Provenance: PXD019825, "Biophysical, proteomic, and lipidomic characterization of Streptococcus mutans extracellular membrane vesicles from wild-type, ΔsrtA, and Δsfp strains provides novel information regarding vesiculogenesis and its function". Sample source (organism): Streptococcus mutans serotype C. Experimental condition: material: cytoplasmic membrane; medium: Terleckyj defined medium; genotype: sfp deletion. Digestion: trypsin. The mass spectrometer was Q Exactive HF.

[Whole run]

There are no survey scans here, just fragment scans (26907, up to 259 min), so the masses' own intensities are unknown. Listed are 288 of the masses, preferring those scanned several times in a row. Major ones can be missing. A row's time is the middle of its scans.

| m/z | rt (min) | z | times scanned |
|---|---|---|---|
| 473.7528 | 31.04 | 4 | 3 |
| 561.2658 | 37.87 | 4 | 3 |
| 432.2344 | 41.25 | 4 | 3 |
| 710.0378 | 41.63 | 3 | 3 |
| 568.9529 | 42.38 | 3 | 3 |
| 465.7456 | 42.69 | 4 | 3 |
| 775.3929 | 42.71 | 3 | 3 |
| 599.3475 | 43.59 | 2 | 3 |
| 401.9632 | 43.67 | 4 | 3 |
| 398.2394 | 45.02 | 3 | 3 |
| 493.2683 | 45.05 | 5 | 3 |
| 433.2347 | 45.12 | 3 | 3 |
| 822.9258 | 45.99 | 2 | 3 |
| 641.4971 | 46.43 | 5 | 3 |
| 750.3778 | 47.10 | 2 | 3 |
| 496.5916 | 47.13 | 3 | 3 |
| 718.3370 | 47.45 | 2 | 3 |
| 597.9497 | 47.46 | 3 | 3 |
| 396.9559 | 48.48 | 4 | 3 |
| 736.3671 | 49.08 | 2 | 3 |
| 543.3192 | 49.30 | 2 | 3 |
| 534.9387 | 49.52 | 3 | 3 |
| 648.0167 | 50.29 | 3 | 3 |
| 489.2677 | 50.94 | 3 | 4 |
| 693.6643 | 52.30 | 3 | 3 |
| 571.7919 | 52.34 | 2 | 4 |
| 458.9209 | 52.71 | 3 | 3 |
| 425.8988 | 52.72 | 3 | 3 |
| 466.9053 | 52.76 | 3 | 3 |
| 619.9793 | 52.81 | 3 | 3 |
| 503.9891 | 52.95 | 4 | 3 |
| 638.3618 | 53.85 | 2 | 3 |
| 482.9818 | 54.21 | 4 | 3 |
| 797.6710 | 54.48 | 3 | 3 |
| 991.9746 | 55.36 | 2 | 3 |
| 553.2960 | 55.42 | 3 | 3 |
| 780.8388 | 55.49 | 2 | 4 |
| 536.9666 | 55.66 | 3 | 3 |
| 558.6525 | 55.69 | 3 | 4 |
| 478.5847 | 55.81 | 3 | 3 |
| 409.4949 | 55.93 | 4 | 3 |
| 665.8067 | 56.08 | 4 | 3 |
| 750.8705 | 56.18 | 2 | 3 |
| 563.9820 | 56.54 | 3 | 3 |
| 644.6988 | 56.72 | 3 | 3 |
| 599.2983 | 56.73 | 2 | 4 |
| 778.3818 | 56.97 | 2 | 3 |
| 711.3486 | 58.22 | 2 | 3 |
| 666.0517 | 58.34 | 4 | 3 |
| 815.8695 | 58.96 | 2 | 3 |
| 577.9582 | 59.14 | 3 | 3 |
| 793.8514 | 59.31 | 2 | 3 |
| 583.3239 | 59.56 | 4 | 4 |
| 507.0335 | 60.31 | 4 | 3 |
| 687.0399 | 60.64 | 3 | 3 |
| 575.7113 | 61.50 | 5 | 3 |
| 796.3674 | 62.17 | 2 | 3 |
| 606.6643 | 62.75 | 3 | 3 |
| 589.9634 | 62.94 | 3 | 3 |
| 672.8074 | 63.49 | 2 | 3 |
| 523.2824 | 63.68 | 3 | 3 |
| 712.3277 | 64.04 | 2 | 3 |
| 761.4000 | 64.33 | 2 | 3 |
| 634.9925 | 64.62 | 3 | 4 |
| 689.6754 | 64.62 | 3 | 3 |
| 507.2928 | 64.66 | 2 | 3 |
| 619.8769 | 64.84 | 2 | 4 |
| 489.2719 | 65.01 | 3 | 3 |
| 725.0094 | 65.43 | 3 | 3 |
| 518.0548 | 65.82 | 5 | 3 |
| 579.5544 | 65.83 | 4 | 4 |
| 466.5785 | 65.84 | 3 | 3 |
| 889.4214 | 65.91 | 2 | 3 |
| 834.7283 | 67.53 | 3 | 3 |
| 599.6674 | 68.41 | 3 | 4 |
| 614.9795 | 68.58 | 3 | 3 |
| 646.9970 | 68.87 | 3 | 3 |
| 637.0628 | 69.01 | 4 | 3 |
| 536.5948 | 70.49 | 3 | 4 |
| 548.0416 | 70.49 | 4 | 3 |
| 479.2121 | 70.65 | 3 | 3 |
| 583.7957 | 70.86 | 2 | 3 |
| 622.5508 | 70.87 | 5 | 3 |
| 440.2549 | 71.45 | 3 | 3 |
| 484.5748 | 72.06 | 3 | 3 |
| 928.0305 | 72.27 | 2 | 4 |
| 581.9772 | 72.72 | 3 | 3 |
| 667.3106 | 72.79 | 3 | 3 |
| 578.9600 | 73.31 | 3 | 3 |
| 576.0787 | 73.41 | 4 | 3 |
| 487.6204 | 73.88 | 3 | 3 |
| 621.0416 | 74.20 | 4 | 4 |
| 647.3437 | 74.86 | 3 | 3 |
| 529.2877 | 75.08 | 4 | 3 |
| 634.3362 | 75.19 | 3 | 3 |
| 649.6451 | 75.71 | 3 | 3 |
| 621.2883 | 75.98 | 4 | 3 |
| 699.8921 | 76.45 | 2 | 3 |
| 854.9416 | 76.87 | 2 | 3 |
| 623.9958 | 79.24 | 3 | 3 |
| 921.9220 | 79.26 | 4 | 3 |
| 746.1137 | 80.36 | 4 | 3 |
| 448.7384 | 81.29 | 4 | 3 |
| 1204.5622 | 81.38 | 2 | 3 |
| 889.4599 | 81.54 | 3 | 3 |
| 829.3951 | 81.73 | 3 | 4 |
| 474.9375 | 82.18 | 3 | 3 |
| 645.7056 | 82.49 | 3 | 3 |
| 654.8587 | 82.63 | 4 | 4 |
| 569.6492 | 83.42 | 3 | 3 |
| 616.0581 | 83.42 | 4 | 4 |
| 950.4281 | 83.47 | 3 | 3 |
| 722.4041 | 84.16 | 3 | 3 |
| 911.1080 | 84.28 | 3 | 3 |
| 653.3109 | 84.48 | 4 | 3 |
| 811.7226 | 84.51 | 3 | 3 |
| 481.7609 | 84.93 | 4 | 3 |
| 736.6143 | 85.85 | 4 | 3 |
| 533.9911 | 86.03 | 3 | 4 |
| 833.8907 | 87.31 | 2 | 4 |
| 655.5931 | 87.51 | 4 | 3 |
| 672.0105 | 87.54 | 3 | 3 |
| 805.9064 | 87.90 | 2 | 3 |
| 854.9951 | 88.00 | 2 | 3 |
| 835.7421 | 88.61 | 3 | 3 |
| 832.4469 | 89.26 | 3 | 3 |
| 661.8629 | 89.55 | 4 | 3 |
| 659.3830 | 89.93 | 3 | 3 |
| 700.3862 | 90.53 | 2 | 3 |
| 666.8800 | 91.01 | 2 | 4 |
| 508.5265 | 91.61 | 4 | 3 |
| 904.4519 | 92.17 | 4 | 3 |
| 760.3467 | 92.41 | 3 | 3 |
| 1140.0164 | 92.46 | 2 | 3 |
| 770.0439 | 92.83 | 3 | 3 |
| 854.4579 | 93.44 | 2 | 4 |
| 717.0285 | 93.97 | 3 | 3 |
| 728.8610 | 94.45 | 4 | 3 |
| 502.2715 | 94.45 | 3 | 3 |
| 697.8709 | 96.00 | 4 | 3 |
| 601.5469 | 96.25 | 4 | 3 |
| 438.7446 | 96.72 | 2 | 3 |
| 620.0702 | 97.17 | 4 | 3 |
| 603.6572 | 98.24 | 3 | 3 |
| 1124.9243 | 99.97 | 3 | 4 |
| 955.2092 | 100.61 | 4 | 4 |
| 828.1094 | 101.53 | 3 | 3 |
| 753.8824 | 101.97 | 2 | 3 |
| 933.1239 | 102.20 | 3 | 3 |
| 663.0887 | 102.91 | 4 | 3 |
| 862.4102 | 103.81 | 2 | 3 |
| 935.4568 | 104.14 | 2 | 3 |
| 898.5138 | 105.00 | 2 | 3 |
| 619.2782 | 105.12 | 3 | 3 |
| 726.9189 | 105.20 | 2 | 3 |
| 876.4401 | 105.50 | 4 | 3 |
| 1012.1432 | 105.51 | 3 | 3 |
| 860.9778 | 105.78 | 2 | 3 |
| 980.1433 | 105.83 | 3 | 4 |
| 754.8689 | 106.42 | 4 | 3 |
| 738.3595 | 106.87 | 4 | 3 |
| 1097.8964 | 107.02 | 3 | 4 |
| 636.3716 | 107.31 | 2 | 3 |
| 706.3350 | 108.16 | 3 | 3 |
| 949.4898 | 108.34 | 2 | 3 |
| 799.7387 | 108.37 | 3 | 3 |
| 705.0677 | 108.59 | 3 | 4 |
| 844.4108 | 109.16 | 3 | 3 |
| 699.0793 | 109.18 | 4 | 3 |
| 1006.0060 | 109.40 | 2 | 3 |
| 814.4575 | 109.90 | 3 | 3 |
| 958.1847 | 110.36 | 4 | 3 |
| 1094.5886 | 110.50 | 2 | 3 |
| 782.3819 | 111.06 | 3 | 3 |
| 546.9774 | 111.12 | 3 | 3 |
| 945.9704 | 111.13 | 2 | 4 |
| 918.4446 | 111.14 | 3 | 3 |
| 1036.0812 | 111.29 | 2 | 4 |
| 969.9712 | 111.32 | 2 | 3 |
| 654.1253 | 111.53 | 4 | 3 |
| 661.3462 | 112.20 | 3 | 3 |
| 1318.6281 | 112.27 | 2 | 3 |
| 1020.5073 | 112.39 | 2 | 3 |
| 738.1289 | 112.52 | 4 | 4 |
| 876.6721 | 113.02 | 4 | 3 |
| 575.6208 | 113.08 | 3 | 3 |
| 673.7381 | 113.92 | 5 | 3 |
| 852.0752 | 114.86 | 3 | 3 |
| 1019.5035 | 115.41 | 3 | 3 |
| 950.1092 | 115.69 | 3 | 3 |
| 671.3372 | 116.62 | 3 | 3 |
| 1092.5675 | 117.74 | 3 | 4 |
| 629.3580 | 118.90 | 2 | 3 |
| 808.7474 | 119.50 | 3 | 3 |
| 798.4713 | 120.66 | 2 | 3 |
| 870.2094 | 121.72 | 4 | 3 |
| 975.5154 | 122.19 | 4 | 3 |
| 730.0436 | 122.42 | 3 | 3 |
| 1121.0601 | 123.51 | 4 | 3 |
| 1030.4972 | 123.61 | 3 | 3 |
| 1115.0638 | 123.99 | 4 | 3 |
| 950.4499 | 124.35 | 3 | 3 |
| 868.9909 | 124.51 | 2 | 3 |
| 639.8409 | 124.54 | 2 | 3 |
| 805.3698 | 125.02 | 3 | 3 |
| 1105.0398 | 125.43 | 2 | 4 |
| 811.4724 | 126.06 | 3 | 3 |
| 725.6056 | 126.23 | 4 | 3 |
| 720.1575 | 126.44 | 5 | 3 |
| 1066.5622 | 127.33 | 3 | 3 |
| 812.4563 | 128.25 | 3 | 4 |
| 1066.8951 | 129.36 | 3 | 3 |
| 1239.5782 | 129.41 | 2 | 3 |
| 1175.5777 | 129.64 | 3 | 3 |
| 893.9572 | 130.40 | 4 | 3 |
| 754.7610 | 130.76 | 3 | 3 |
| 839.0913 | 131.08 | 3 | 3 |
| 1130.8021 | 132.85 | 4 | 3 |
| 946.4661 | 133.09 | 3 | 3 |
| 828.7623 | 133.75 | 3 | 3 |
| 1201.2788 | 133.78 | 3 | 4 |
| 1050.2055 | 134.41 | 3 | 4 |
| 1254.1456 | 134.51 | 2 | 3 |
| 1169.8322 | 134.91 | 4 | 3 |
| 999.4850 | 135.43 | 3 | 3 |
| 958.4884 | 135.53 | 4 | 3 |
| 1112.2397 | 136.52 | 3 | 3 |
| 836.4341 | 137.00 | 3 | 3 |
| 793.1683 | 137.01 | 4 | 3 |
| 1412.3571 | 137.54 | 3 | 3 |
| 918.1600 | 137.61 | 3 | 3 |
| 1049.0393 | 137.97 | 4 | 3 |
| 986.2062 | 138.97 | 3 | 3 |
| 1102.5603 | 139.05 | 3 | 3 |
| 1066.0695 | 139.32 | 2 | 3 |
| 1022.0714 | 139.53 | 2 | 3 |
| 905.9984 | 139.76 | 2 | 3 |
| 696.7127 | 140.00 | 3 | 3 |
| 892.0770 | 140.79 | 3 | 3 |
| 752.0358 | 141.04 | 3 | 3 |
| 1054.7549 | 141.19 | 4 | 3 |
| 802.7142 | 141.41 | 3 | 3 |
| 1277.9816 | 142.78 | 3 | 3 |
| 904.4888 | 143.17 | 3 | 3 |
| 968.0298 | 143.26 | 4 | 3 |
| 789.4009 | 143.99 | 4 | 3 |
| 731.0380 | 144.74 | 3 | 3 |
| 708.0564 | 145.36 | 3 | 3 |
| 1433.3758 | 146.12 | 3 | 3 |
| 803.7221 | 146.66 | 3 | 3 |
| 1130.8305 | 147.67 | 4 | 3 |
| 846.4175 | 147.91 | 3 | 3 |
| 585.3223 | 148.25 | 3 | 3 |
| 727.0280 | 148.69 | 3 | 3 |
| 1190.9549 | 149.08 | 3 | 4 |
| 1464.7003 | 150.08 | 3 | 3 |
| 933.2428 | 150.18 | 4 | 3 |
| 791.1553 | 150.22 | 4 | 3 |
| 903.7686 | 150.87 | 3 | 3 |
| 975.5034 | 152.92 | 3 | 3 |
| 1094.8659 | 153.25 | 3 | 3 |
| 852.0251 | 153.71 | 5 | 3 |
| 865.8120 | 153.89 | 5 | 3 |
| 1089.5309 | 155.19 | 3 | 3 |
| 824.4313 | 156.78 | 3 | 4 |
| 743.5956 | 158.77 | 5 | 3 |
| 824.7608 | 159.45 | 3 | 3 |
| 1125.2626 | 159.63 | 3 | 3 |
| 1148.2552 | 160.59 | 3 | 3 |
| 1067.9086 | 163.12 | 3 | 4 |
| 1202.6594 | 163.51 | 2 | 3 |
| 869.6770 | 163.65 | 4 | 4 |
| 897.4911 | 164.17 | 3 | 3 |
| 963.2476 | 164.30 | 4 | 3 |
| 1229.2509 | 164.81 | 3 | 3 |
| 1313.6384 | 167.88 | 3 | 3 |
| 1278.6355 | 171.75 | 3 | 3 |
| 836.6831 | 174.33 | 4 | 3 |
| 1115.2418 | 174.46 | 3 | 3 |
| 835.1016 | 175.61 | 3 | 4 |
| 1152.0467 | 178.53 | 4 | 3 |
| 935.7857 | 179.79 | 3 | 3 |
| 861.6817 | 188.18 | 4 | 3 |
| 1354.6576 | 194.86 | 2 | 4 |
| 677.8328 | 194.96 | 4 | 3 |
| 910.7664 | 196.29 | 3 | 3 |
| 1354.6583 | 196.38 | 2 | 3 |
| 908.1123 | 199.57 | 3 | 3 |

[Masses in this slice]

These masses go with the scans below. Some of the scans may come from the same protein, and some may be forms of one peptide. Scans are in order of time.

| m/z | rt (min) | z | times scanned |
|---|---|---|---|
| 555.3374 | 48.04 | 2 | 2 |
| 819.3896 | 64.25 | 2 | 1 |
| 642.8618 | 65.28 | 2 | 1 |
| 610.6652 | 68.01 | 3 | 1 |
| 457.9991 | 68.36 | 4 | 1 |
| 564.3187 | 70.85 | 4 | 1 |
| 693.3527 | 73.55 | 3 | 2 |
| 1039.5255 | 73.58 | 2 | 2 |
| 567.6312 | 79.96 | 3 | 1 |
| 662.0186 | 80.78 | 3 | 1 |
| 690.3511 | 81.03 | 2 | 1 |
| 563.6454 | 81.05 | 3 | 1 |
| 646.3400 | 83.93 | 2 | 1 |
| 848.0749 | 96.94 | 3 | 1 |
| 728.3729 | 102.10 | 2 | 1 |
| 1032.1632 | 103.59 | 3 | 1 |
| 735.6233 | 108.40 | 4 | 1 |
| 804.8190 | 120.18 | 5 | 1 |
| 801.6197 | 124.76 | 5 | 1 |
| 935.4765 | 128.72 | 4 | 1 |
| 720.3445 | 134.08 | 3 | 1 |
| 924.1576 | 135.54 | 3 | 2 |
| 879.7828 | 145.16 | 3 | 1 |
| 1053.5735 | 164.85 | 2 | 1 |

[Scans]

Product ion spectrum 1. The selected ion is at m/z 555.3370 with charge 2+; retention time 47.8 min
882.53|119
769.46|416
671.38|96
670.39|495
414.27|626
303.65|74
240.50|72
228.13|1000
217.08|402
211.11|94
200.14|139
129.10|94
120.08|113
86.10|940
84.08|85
Assigned peaks: y4 414.27, y7 +GQA 670.39, y8 +V 769.46, y9 +I 882.53, b2 +IN 228.13, y1-H2O 129.10, b2-NH3 211.11, a2 200.14, imm. K-NH3 84.08, imm. L/I 86.10
Top candidate: INIVGQAPGIK, probability 90%
From: Uracil-DNA glycosylase family protein (IGS65_002125, A0AAX1K3S6)

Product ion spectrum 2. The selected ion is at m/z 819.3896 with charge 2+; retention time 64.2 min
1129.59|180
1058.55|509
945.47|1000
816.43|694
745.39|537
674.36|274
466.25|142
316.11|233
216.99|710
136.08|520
Assigned peaks: y6 674.36, y7 +A 745.39, y8 +A 816.43, y9 +E 945.47, y10 +I 1058.55, y11 +A 1129.59, int DEA 316.11, imm. Y 136.08
Top candidate: YTDEAIEAAANLSNR, probability 90%
From: ATP-dependent Clp protease ATP-binding subunit (IGS65_005135, A0AAX1JZI0)

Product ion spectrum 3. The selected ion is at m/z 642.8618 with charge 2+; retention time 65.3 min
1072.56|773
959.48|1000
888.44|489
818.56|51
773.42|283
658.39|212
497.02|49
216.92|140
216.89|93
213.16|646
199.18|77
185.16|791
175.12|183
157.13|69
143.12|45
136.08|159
Assigned peaks: y1 +R 175.12, y5 658.39, y6 +D 773.42, y7 +D 888.44, y8 +A 959.48, y9 +I 1072.56, b2 +VL 213.16, a2 185.16
Top candidate: VLIADDQELIR, probability 99%
From: Response regulator transcription factor (IGS65_008820, A0AAX1K2V1)

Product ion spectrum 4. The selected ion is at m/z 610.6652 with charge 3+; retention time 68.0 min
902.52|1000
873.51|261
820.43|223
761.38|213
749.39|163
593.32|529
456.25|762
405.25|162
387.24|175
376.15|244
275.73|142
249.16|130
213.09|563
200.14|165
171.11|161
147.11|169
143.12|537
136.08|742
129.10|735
Assigned peaks: y4 456.25, y5 +H 593.32, y8 +PLV 902.52, b3 +KYL 405.25, b3-H2O 387.24, int PD 213.09, int PDY 376.15, imm. Y 136.08
Top candidate: KYLPDYFPLVHPSPR isolated at M+1, probability 90%
From: Uracil-DNA glycosylase family protein (IGS65_002125, A0AAX1K3S6)

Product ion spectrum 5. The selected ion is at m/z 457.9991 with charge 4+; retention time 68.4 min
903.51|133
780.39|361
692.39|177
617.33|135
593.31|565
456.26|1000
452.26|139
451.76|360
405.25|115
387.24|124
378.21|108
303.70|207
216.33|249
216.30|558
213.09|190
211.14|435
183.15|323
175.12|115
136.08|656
Assigned peaks: y1 +R 175.12, y4 +PSP 456.26, y5 +H 593.31, y6 +V 692.39, y8^2 +PL 451.76, b3 +KYL 405.25, b5 +PD 617.33, b6 +Y 780.39, b3-H2O 387.24, int LP-CO 183.15, int LP 211.14, int PD 213.09, imm. Y 136.08
Top candidate: KYLPDYFPLVHPSPR, probability 99%
From: Uracil-DNA glycosylase family protein (IGS65_002125, A0AAX1K3S6)

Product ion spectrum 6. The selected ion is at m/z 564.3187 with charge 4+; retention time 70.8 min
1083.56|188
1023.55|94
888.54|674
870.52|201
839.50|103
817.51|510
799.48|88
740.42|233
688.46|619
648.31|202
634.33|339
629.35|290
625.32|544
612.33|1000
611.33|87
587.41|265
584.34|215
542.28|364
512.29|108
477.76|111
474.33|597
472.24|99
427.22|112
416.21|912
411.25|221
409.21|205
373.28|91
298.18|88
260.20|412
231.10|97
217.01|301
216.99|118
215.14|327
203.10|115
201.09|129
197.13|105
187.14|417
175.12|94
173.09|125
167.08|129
Assigned peaks: y2 +LK 260.20, y3 +I 373.28, y3^2 187.14, y4 +T 474.33, y5 +I 587.41, y6 +T 688.46, y7 +E 817.51, y8 +A 888.54, b3 +RMQ 416.21, b5 +PV 612.33, b6 +K 740.42, b7 +V 839.50, b8^2 +D 477.76, b9 +E 1083.56, b9^2 542.28, b11^2 +PS 634.33, y7-H2O 799.48, y8-H2O 870.52, b11-H2O^2 625.32, a5 584.34, int AE-CO 173.09, int PV 197.13, int AE 201.09, int ET-CO 203.10, int TI 215.14, int ET 231.10, int KVDE 472.24
Top candidate: RMQPVKVDEPSVAETITILK, probability 99%
From: ATP-dependent Clp protease ATP-binding subunit (IGS65_005135, A0AAX1JZI0)

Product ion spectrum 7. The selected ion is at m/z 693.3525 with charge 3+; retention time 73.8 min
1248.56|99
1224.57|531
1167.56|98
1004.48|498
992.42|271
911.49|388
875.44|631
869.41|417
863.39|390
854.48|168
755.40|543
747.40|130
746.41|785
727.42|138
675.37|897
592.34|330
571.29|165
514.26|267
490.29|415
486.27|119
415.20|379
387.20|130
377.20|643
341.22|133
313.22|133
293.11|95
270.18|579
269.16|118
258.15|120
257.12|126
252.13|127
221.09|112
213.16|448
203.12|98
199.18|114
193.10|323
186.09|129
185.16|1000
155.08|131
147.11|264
Assigned peaks: y1 +K 147.11, y3 +TE 377.20, y4 +L 490.29, y6 +GQ 675.37, y7 +A 746.41, y8 +E 875.44, y9 +E 1004.48, y10 +Y 1167.56, y11 +G 1224.57, y16^2 869.41, b2 +LV 213.16, b3 +G 270.18, b4 +A 341.22, b7 +PPG 592.34, b8 +Y 755.40, b9 +V 854.48, b10 +G 911.49, y2-H2O 258.15, a2 185.16, a4 313.22, a8 727.42, int PG 155.08, int GQ 186.09, int GY-CO 193.10, int GY 221.09, int PPG 252.13, int AGQ 257.12, int YE 293.11, int PPGY 415.20, int PPGYV 514.26, int PPGYVG 571.29
Top candidate: LVGAPPGYVGYEEAGQLTEK, probability 99%
From: ATP-dependent Clp protease ATP-binding subunit (IGS65_005135, A0AAX1JZI0)

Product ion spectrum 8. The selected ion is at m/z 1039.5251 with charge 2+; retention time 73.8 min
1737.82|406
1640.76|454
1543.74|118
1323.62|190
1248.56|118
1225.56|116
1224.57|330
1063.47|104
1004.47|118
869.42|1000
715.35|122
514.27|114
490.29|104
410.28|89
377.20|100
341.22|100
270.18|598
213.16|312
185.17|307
Same neutral mass as scan 7, in a different charge state and at about the same time. Recurring here: that scan's b2, b3, b4, y3, y4, y11 and y16^2.
Assigned peaks: y3 +TEK 377.20, y4 +L 490.29, y11 1224.57, y12 +V 1323.62, y14 +GY 1543.74, y15 +P 1640.76, y16 +P 1737.82, y16^2 869.42, b2 +LV 213.16, b3 +G 270.18, b4 +A 341.22, a2 185.17, int PPGYV 514.27
Top candidate: LVGAPPGYVGYEEAGQLTEK, probability 90%
From: ATP-dependent Clp protease ATP-binding subunit (IGS65_005135, A0AAX1JZI0)

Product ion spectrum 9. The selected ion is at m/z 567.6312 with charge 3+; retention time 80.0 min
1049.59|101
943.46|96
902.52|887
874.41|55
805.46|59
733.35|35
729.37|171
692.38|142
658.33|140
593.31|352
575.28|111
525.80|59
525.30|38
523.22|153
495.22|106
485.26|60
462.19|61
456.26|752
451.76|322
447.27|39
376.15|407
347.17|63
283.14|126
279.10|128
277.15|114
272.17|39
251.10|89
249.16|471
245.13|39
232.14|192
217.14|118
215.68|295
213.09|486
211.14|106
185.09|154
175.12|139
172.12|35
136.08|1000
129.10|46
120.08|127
Compared with scan 5, this peptide measures about 128.10 Da lighter. Recurring here: that scan's y1, y4, y5, y6 and y8^2. Moved by the same mass: scan 5's b3 to 277.15 (b2 here).
Assigned peaks: y1 +R 175.12, y2 +P 272.17, y4 +PS 456.26, y5 +H 593.31, y6 +V 692.38, y7 +L 805.46, y8 +P 902.52, y8^2 451.76, y9 +F 1049.59, y9^2 525.30, b2 +YL 277.15, a2 249.16, int PS 185.09, int LP 211.14, int PD 213.09, int FP 245.13, int DY-CO 251.10, int DY 279.10, int PDY 376.15, int PLVH 447.27, int PDYF 523.22, int PDYFPL 733.35, imm. F 120.08, imm. Y 136.08
Top candidate: YLPDYFPLVHPSPR, probability 99%
From: Uracil-DNA glycosylase family protein (IGS65_002125, A0AAX1K3S6)

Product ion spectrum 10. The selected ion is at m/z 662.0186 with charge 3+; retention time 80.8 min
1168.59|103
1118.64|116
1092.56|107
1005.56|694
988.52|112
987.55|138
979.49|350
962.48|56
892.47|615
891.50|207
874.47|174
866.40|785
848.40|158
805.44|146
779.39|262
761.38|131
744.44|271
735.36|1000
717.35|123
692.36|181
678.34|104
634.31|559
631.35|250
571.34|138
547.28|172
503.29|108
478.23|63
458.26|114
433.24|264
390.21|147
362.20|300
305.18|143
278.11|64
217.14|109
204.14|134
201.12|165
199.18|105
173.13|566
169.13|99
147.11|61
Assigned peaks: y1 +K 147.11, y2 +G 204.14, y3 +T 305.18, y4 +G 362.20, y5 +A 433.24, y6 +N 547.28, y7 +S 634.31, y8 +T 735.36, y9 +M 866.40, y10 +I 979.49, y11 +I 1092.56, b2 +TV 201.12, b6 678.34, b7 +T 779.39, b8 +I 892.47, b9 +I 1005.56, b10 +I 1118.64, y8-H2O 717.35, y9-H2O 848.40, b7-H2O 761.38, b8-H2O 874.47, b9-H2O 987.55, b9-NH3 988.52, a2 173.13, int KDTI 458.26, int SFKD 478.23
Top candidate: TVSFKDTIIIMTSNAGTGK, probability 99%
From: ATP-dependent Clp protease ATP-binding subunit (IGS65_005135, A0AAX1JZI0)
Probably co-isolated: GVYNFLQLSQR [z=2] - y3 390.21, y4 503.29, y5 631.35, y7 891.50

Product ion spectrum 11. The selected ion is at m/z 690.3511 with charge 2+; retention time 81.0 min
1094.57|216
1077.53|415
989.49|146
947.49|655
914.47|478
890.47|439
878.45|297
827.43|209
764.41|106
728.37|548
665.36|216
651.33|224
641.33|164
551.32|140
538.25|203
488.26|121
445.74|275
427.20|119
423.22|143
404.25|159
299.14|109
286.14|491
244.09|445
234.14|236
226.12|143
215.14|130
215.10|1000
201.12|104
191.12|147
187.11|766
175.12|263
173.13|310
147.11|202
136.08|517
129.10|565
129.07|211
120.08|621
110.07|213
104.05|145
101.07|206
Assigned peaks: y1 +K 147.11, y2 +S 234.14, y4 +GI 404.25, y5 +F 551.32, y6 +N 665.36, y8 +PQ 890.47, y8^2 445.74, y9 +G 947.49, b2 +DV 215.10, b3 +A 286.14, y1-H2O 129.10, y10-NH3 1077.53, a2 187.11, int IS-CO 173.13, int IS 201.12, int PQ 226.12, imm. Q 101.07, imm. F 120.08
Top candidate: DVAFGPQNFGISK, probability 99%
From: Energy-coupling factor transporter ATP-binding protein EcfA2 (ecfA2, Q8DRS0)

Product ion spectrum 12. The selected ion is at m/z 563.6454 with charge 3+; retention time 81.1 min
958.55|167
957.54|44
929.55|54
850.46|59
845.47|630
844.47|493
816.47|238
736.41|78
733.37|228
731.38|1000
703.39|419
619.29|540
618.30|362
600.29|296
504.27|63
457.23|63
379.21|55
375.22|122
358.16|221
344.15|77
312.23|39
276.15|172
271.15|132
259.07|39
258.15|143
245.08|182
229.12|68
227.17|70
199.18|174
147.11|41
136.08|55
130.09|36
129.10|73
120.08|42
Assigned peaks: y1 +K 147.11, y2 +E 276.15, y3 +V 375.22, y4 +E 504.27, y5 +D 619.29, y7 +LL 845.47, y8 +I 958.55, b2 +RN 271.15, b5 +PYS 618.30, b6 +L 731.38, b7 +I 844.47, b8 +L 957.54, y1-H2O 129.10, y1-NH3 130.09, y2-H2O 258.15, b5-H2O 600.29, a6 703.39, a7 816.47, int LI-CO 199.18, int LI 227.17, int LD 229.12, int DE 245.08, int DEV 344.15, int LDE 358.16, int LDEV 457.23, imm. Y 136.08
Top candidate: RNPYSLILLDEVEK, probability 99%
From: ATP-dependent Clp protease ATP-binding subunit (IGS65_005135, A0AAX1JZI0)

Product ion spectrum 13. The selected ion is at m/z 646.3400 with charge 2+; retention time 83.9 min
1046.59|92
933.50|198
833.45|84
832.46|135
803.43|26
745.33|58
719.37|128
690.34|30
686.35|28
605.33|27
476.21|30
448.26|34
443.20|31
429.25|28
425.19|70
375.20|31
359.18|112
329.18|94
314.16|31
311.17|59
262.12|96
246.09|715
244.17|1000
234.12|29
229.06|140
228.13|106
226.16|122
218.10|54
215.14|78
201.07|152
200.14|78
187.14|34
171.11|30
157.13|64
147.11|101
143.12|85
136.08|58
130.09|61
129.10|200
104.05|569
Assigned peaks: y1 +K 147.11, y2 +P 244.17, y5 +FVD 605.33, y6 +N 719.37, y7 +L 832.46, y9 +LT 1046.59, b2 +MN 246.09, y1-H2O 129.10, y1-NH3 130.09, y2-H2O 226.16, b2-NH3 229.06, b4-NH3 443.20, a2 218.10, int LT-CO 187.14, int NL-CO 200.14, int LT 215.14, int NL 228.13, int NF-CO 234.12, int NF 262.12, int NLT-H2O 311.17, int NLT 329.18, int LNF 375.20, int NFVD 476.21, imm. M 104.05
Top candidate: MNLTLNFVDPK, probability 99%
From: ATP-dependent Clp protease ATP-binding subunit (IGS65_005135, A0AAX1JZI0)

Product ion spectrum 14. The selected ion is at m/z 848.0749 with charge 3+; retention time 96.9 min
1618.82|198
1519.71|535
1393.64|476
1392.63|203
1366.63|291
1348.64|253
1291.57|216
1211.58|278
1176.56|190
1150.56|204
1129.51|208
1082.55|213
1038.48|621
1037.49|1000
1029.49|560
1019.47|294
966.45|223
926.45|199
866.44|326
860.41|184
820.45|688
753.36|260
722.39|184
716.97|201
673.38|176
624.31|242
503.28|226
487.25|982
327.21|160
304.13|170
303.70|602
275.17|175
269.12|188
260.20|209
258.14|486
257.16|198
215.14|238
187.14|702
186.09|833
Assigned peaks: y2 +QK 275.17, y4 +PD 487.25, y5 +H 624.31, y6 +E 753.36, y7 +L 866.44, y8 +Y 1029.49, y9 +F 1176.56, y10 +D 1291.57, y11 +T 1392.63, b2 +TI 215.14, b6 722.39, b8 +ED 966.45, b9 +A 1037.49, b10 +I 1150.56, b12 +TD 1366.63, y2-H2O 257.16, y2-NH3 258.14, b9-H2O 1019.47, b12-H2O 1348.64, a2 187.14
Top candidate: TIQEHIEDAITDFYLEHPDQK, probability 99%
From: ATP-dependent Clp protease ATP-binding subunit (IGS65_005135, A0AAX1JZI0)

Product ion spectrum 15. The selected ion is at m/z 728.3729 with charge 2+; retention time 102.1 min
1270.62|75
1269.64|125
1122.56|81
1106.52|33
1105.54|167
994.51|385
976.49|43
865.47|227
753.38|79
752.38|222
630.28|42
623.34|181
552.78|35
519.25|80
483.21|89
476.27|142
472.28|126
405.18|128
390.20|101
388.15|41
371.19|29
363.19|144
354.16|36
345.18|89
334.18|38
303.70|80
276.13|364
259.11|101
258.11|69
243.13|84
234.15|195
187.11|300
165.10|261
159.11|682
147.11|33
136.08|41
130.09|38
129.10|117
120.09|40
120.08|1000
Assigned peaks: y1 +K 147.11, y2 +S 234.15, y3 +E 363.19, y4 +L 476.27, y5 +F 623.34, y6 +E 752.38, y7 +I 865.47, y8 +E 994.51, y9 +Q 1122.56, y10 +F 1269.64, b2 +SV 187.11, b3 +F 334.18, y1-H2O 129.10, y1-NH3 130.09, y3-H2O 345.18, y8-H2O 976.49, y9-NH3 1105.54, y9-H2O^2 552.78, a2 159.11, int EI 243.13, int QE 258.11, int FQ 276.13, int QEI 371.19, int IEF 390.20, int FQE 405.18, int EIEF 519.25, imm. F 120.08
Top candidate: SVFQEIEFLESK, probability 99%
From: Energy-coupling factor transporter ATP-binding protein EcfA2 (ecfA2, Q8DRS0)

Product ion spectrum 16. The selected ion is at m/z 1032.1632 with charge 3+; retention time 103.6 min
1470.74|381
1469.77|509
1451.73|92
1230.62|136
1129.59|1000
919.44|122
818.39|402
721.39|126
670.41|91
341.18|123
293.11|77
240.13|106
Assigned peaks: y7 818.39, y8 +T 919.44, y10 +PI 1129.59, y11 +T 1230.62, b2 +EY 293.11, y14-H2O 1451.73, int PAA 240.13, int PAAT 341.18
Top candidate: EYLVEMEEISESSVPAATPITPTTENTR, probability 60%; else none of these, probability 40%
From: Biotin carboxyl carrier protein (bcc, P29337), if the peptide is right

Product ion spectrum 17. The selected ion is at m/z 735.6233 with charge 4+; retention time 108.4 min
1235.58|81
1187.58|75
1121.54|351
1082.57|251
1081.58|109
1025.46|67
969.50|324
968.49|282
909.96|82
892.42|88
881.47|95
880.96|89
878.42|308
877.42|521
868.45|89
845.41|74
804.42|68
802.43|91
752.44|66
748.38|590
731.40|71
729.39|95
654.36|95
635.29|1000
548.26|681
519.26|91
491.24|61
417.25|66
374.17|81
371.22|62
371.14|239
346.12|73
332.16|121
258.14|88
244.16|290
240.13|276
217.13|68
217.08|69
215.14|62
Assigned peaks: y4 491.24, y5 +G 548.26, y6 +S 635.29, y7 +L 748.38, y8 +E 877.42, y10 +PF 1121.54, y11 +N 1235.58, b2 +EK 258.14, b3 +L 371.22, b7 729.39, b11 1187.58, b16^2 909.96, b2-H2O 240.13, b6-H2O 654.36, int SEE 346.12, int PFE 374.17, int FEKN 519.26
Top candidate: EKLAMVGISEELFEKNPFELSGGQMR, probability 90%
From: Energy-coupling factor transporter ATP-binding protein EcfA2 (ecfA2, Q8DRS0)

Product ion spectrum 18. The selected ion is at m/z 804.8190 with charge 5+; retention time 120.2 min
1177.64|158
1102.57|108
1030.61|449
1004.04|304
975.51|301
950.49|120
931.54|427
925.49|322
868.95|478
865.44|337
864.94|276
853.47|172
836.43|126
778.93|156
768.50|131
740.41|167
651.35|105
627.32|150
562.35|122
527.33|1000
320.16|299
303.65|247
Assigned peaks: y5 527.33, y7 +LK 768.50, y11^2 562.35, y15^2 778.93, y16^2 +D 836.43, y17^2 +G 864.94, b5 627.32, b6 +I 740.41, b7 +L 853.47, b14^2 868.95, b15^2 +I 925.49, b20-NH3^2 1102.57
Top candidate: QRQDVILFIDEIHEIVGAGSAGDGNM(+15.99)DAGNILKPALAR, probability 90%
From: ATP-dependent Clp protease ATP-binding subunit (IGS65_005135, A0AAX1JZI0)

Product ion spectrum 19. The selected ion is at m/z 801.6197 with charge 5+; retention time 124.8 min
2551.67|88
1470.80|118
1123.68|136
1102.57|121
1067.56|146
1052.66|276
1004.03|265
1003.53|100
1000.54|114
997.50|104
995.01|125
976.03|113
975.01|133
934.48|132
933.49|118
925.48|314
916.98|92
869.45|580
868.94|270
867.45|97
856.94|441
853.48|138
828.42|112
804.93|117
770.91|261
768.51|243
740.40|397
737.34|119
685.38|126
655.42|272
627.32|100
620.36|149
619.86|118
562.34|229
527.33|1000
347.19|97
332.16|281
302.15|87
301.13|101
Against scan 18, the neutral mass is about 16.00 Da lighter. Shared peaks include scan 18's b5, b6, b7, b14^2, b15^2, y5, y7 and y11^2. Moved by the same mass, divided by the ion's charge: scan 18's y15^2 to 770.91, y16^2 to 828.42, y17^2 to 856.94.
Assigned peaks: y5 527.33, y6 +K 655.42, y7 +L 768.51, y10 +GNI 1052.66, y11 +A 1123.68, y11^2 562.34, y12^2 +D 619.86, y13^2 +M 685.38, y15^2 +GN 770.91, y16^2 +D 828.42, y17^2 +G 856.94, b5 627.32, b6 +I 740.40, b7 +L 853.48, b8 +F 1000.54, b12 1470.80, b14^2 +HE 868.94, b15^2 +I 925.48, b16^2 +V 975.01, b17^2 +G 1003.53, b19^2 +AG 1067.56, b15-NH3^2 916.98, b17-NH3^2 995.01, b20-NH3^2 1102.57, y12^2 M+1 620.36
Top candidate: QRQDVILFIDEIHEIVGAGSAGDGNMDAGNILKPALAR, probability 98%
From: ATP-dependent Clp protease ATP-binding subunit (IGS65_005135, A0AAX1JZI0)

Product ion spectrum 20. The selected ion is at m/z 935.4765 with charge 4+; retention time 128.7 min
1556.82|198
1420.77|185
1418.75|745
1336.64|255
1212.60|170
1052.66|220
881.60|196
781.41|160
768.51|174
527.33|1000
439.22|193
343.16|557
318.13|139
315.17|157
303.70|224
Assigned peaks: y5 527.33, y7 +LK 768.51, y8 +I 881.60, y10 +GN 1052.66, b3 +QDV 343.16, b4-NH3 439.22, a3 315.17
Top candidate: QDVILFIDEIHEIVGAGSAGDGN(+0.98)M(+15.99)DAGNILKPALAR isolated at M+2, probability 30%; else QDVILFIDEIHEIVGAGSAGDGNM(+15.99)DAGNILKPALAR isolated at M+3, probability 20%; else QDVILFIDEIHEIVGAGSAGDGNM(+15.99)DAGN(+0.98)ILKPALAR isolated at M+2, probability 5%; else none of these, probability 45%
The extra dalton could be deamidation or an isotope peak.
From: ATP-dependent Clp protease ATP-binding subunit (IGS65_005135, A0AAX1JZI0), if the peptide is right

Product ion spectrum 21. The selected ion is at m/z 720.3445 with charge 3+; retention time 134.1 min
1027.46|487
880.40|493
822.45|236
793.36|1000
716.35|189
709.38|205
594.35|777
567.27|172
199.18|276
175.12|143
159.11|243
Assigned peaks: y1 +R 175.12, y4 +FMN 567.27, y6 +PE 793.36, y7 +S 880.40, y8 +F 1027.46
Top candidate: TNSVLGELGNFFSPEFMNR, probability 90%
From: ATP-dependent Clp protease ATP-binding subunit (IGS65_005135, A0AAX1JZI0)

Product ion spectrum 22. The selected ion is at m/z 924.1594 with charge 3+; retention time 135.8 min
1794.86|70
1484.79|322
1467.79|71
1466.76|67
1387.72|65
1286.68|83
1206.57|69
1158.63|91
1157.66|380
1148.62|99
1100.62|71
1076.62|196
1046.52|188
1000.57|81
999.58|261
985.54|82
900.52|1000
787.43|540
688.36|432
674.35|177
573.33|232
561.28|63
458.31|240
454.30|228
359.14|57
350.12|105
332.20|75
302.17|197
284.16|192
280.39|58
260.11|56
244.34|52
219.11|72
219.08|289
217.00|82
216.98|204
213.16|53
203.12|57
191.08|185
Assigned peaks: y4 458.31, y5 +D 573.33, y6 +D 688.36, y8 +LV 900.52, y9 +V 999.58, y10 +T 1100.62, y11 +G 1157.66, y13 +TE 1387.72, b3 +STI 302.17, b5 +MQ 561.28, b6 +L 674.35, b7 +L 787.43, b12 1286.68, b14 +PT 1484.79, y14-NH3 1467.79, b3-H2O 284.16, b14-H2O 1466.76, int VL 213.16, int MQ 260.11
Top candidate: STIMQLLNGLNTPTEGTVLVDDVAIR, probability 99%
From: Energy-coupling factor transporter ATP-binding protein EcfA2 (ecfA2, Q8DRS0)

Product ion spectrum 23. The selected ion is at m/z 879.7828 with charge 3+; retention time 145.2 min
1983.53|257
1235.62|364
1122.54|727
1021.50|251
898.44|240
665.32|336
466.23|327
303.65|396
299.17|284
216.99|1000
Assigned peaks: y4 466.23, y6 +AQ 665.32, y9 +DQL 1021.50, y10 +T 1122.54, y11 +L 1235.62
Top candidate: YDIPISEGSDLVILTDQLAQGFDK, probability 60%; else none of these, probability 40%
From: Ribonuclease P (IGS65_009025, A0AAX1K230), if the peptide is right

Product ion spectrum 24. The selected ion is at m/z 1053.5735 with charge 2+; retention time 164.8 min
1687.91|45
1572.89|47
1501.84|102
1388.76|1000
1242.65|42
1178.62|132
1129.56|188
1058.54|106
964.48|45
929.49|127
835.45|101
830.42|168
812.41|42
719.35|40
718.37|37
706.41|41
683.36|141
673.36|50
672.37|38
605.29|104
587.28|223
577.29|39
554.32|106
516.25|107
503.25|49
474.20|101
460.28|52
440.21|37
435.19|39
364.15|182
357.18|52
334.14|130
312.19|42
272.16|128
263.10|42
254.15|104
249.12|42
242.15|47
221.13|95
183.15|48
Assigned peaks: y4 460.28, y6 +FV 706.41, y7 +E 835.45, y8 +E 964.48, y10 +TL 1178.62, y12 +PI 1388.76, y13 +L 1501.84, y14 +A 1572.89, y15 +D 1687.91, b3 +GIT 272.16, b6 +FDA 605.29, b7 +L 718.37, b3-H2O 254.15, b5-H2O 516.25, b6-H2O 587.28, int TF-CO 221.13, int TF 249.12, int PIT 312.19, int FDA 334.14, int TFD 364.15, int TFDA 435.19, int PITLE 554.32, int PITLEE 683.36
Top candidate: GITFDALPITLEEFVEAIK, probability 99%
From: Energy-coupling factor transporter ATP-binding protein EcfA2 (ecfA2, Q8DRS0)

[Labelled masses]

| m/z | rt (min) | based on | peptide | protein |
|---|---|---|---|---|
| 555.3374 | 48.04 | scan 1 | INIVGQAPGIK | Uracil-DNA glycosylase family protein (A0AAX1K3S6) |
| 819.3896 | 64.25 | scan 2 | YTDEAIEAAANLSNR | ATP-dependent Clp protease ATP-binding subunit (A0AAX1JZI0) |
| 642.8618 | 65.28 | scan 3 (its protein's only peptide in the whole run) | VLIADDQELIR | Response regulator transcription factor (A0AAX1K2V1) (rests on one peptide) |
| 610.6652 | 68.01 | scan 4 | KYLPDYFPLVHPSPR isolated at M+1 | Uracil-DNA glycosylase family protein (A0AAX1K3S6) |
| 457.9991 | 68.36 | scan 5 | KYLPDYFPLVHPSPR | Uracil-DNA glycosylase family protein (A0AAX1K3S6) |
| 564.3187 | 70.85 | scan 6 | RMQPVKVDEPSVAETITILK | ATP-dependent Clp protease ATP-binding subunit (A0AAX1JZI0) |
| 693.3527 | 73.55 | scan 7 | LVGAPPGYVGYEEAGQLTEK | ATP-dependent Clp protease ATP-binding subunit (A0AAX1JZI0) |
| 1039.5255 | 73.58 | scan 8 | LVGAPPGYVGYEEAGQLTEK | ATP-dependent Clp protease ATP-binding subunit (A0AAX1JZI0) |
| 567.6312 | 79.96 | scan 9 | YLPDYFPLVHPSPR | Uracil-DNA glycosylase family protein (A0AAX1K3S6) |
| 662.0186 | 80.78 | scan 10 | TVSFKDTIIIMTSNAGTGK | ATP-dependent Clp protease ATP-binding subunit (A0AAX1JZI0) |
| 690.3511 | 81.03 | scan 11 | DVAFGPQNFGISK | ecfA2 |
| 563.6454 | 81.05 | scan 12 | RNPYSLILLDEVEK | ATP-dependent Clp protease ATP-binding subunit (A0AAX1JZI0) |
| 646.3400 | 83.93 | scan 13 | MNLTLNFVDPK | ATP-dependent Clp protease ATP-binding subunit (A0AAX1JZI0) |
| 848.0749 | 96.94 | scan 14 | TIQEHIEDAITDFYLEHPDQK | ATP-dependent Clp protease ATP-binding subunit (A0AAX1JZI0) |
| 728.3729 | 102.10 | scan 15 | SVFQEIEFLESK | ecfA2 |
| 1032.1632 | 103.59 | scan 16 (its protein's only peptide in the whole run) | EYLVEMEEISESSVPAATPITPTTENTR (uncertain) | bcc, if the peptide is right (rests on one peptide) |
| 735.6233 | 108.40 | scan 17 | EKLAMVGISEELFEKNPFELSGGQMR | ecfA2 |
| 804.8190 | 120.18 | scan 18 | QRQDVILFIDEIHEIVGAGSAGDGNM(+15.99)DAGNILKPALAR | ATP-dependent Clp protease ATP-binding subunit (A0AAX1JZI0) |
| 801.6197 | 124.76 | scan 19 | QRQDVILFIDEIHEIVGAGSAGDGNMDAGNILKPALAR | ATP-dependent Clp protease ATP-binding subunit (A0AAX1JZI0) |
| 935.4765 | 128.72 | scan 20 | QDVILFIDEIHEIVGAGSAGDGN(+0.98)M(+15.99)DAGNILKPALAR isolated at M+2 (only a guess) | ATP-dependent Clp protease ATP-binding subunit (A0AAX1JZI0), if the peptide is right |
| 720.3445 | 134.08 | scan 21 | TNSVLGELGNFFSPEFMNR | ATP-dependent Clp protease ATP-binding subunit (A0AAX1JZI0) |
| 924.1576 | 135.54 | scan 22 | STIMQLLNGLNTPTEGTVLVDDVAIR | ecfA2 |
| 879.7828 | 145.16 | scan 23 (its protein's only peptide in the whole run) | YDIPISEGSDLVILTDQLAQGFDK (uncertain) | Ribonuclease P (A0AAX1K230), if the peptide is right (rests on one peptide) |
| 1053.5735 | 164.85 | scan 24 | GITFDALPITLEEFVEAIK | ecfA2 |

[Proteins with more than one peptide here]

- Scans 1, 4, 5 and 9: 3 peptides of Uracil-DNA glycosylase family protein (IGS65_002125, A0AAX1K3S6). These scans cover residues 37-47 and 151-165 of its 195 residues.
- Scans 2, 6, 7, 8, 10, 12, 13, 14, 18, 19 and 21: 9 peptides of ATP-dependent Clp protease ATP-binding subunit (IGS65_005135, A0AAX1JZI0). These scans cover residues 221-258, 284-303, 317-331, 353-363, 529-548, 551-564, 589-607, 622-640 and 704-724 of its 753 residues. Scan 20 may belong here too.
- Scans 11, 15, 17, 22 and 24: 5 peptides of Energy-coupling factor transporter ATP-binding protein EcfA2 (ecfA2, Q8DRS0). These scans cover residues 47-72, 106-118, 127-152, 231-242 and 260-278 of its 280 residues.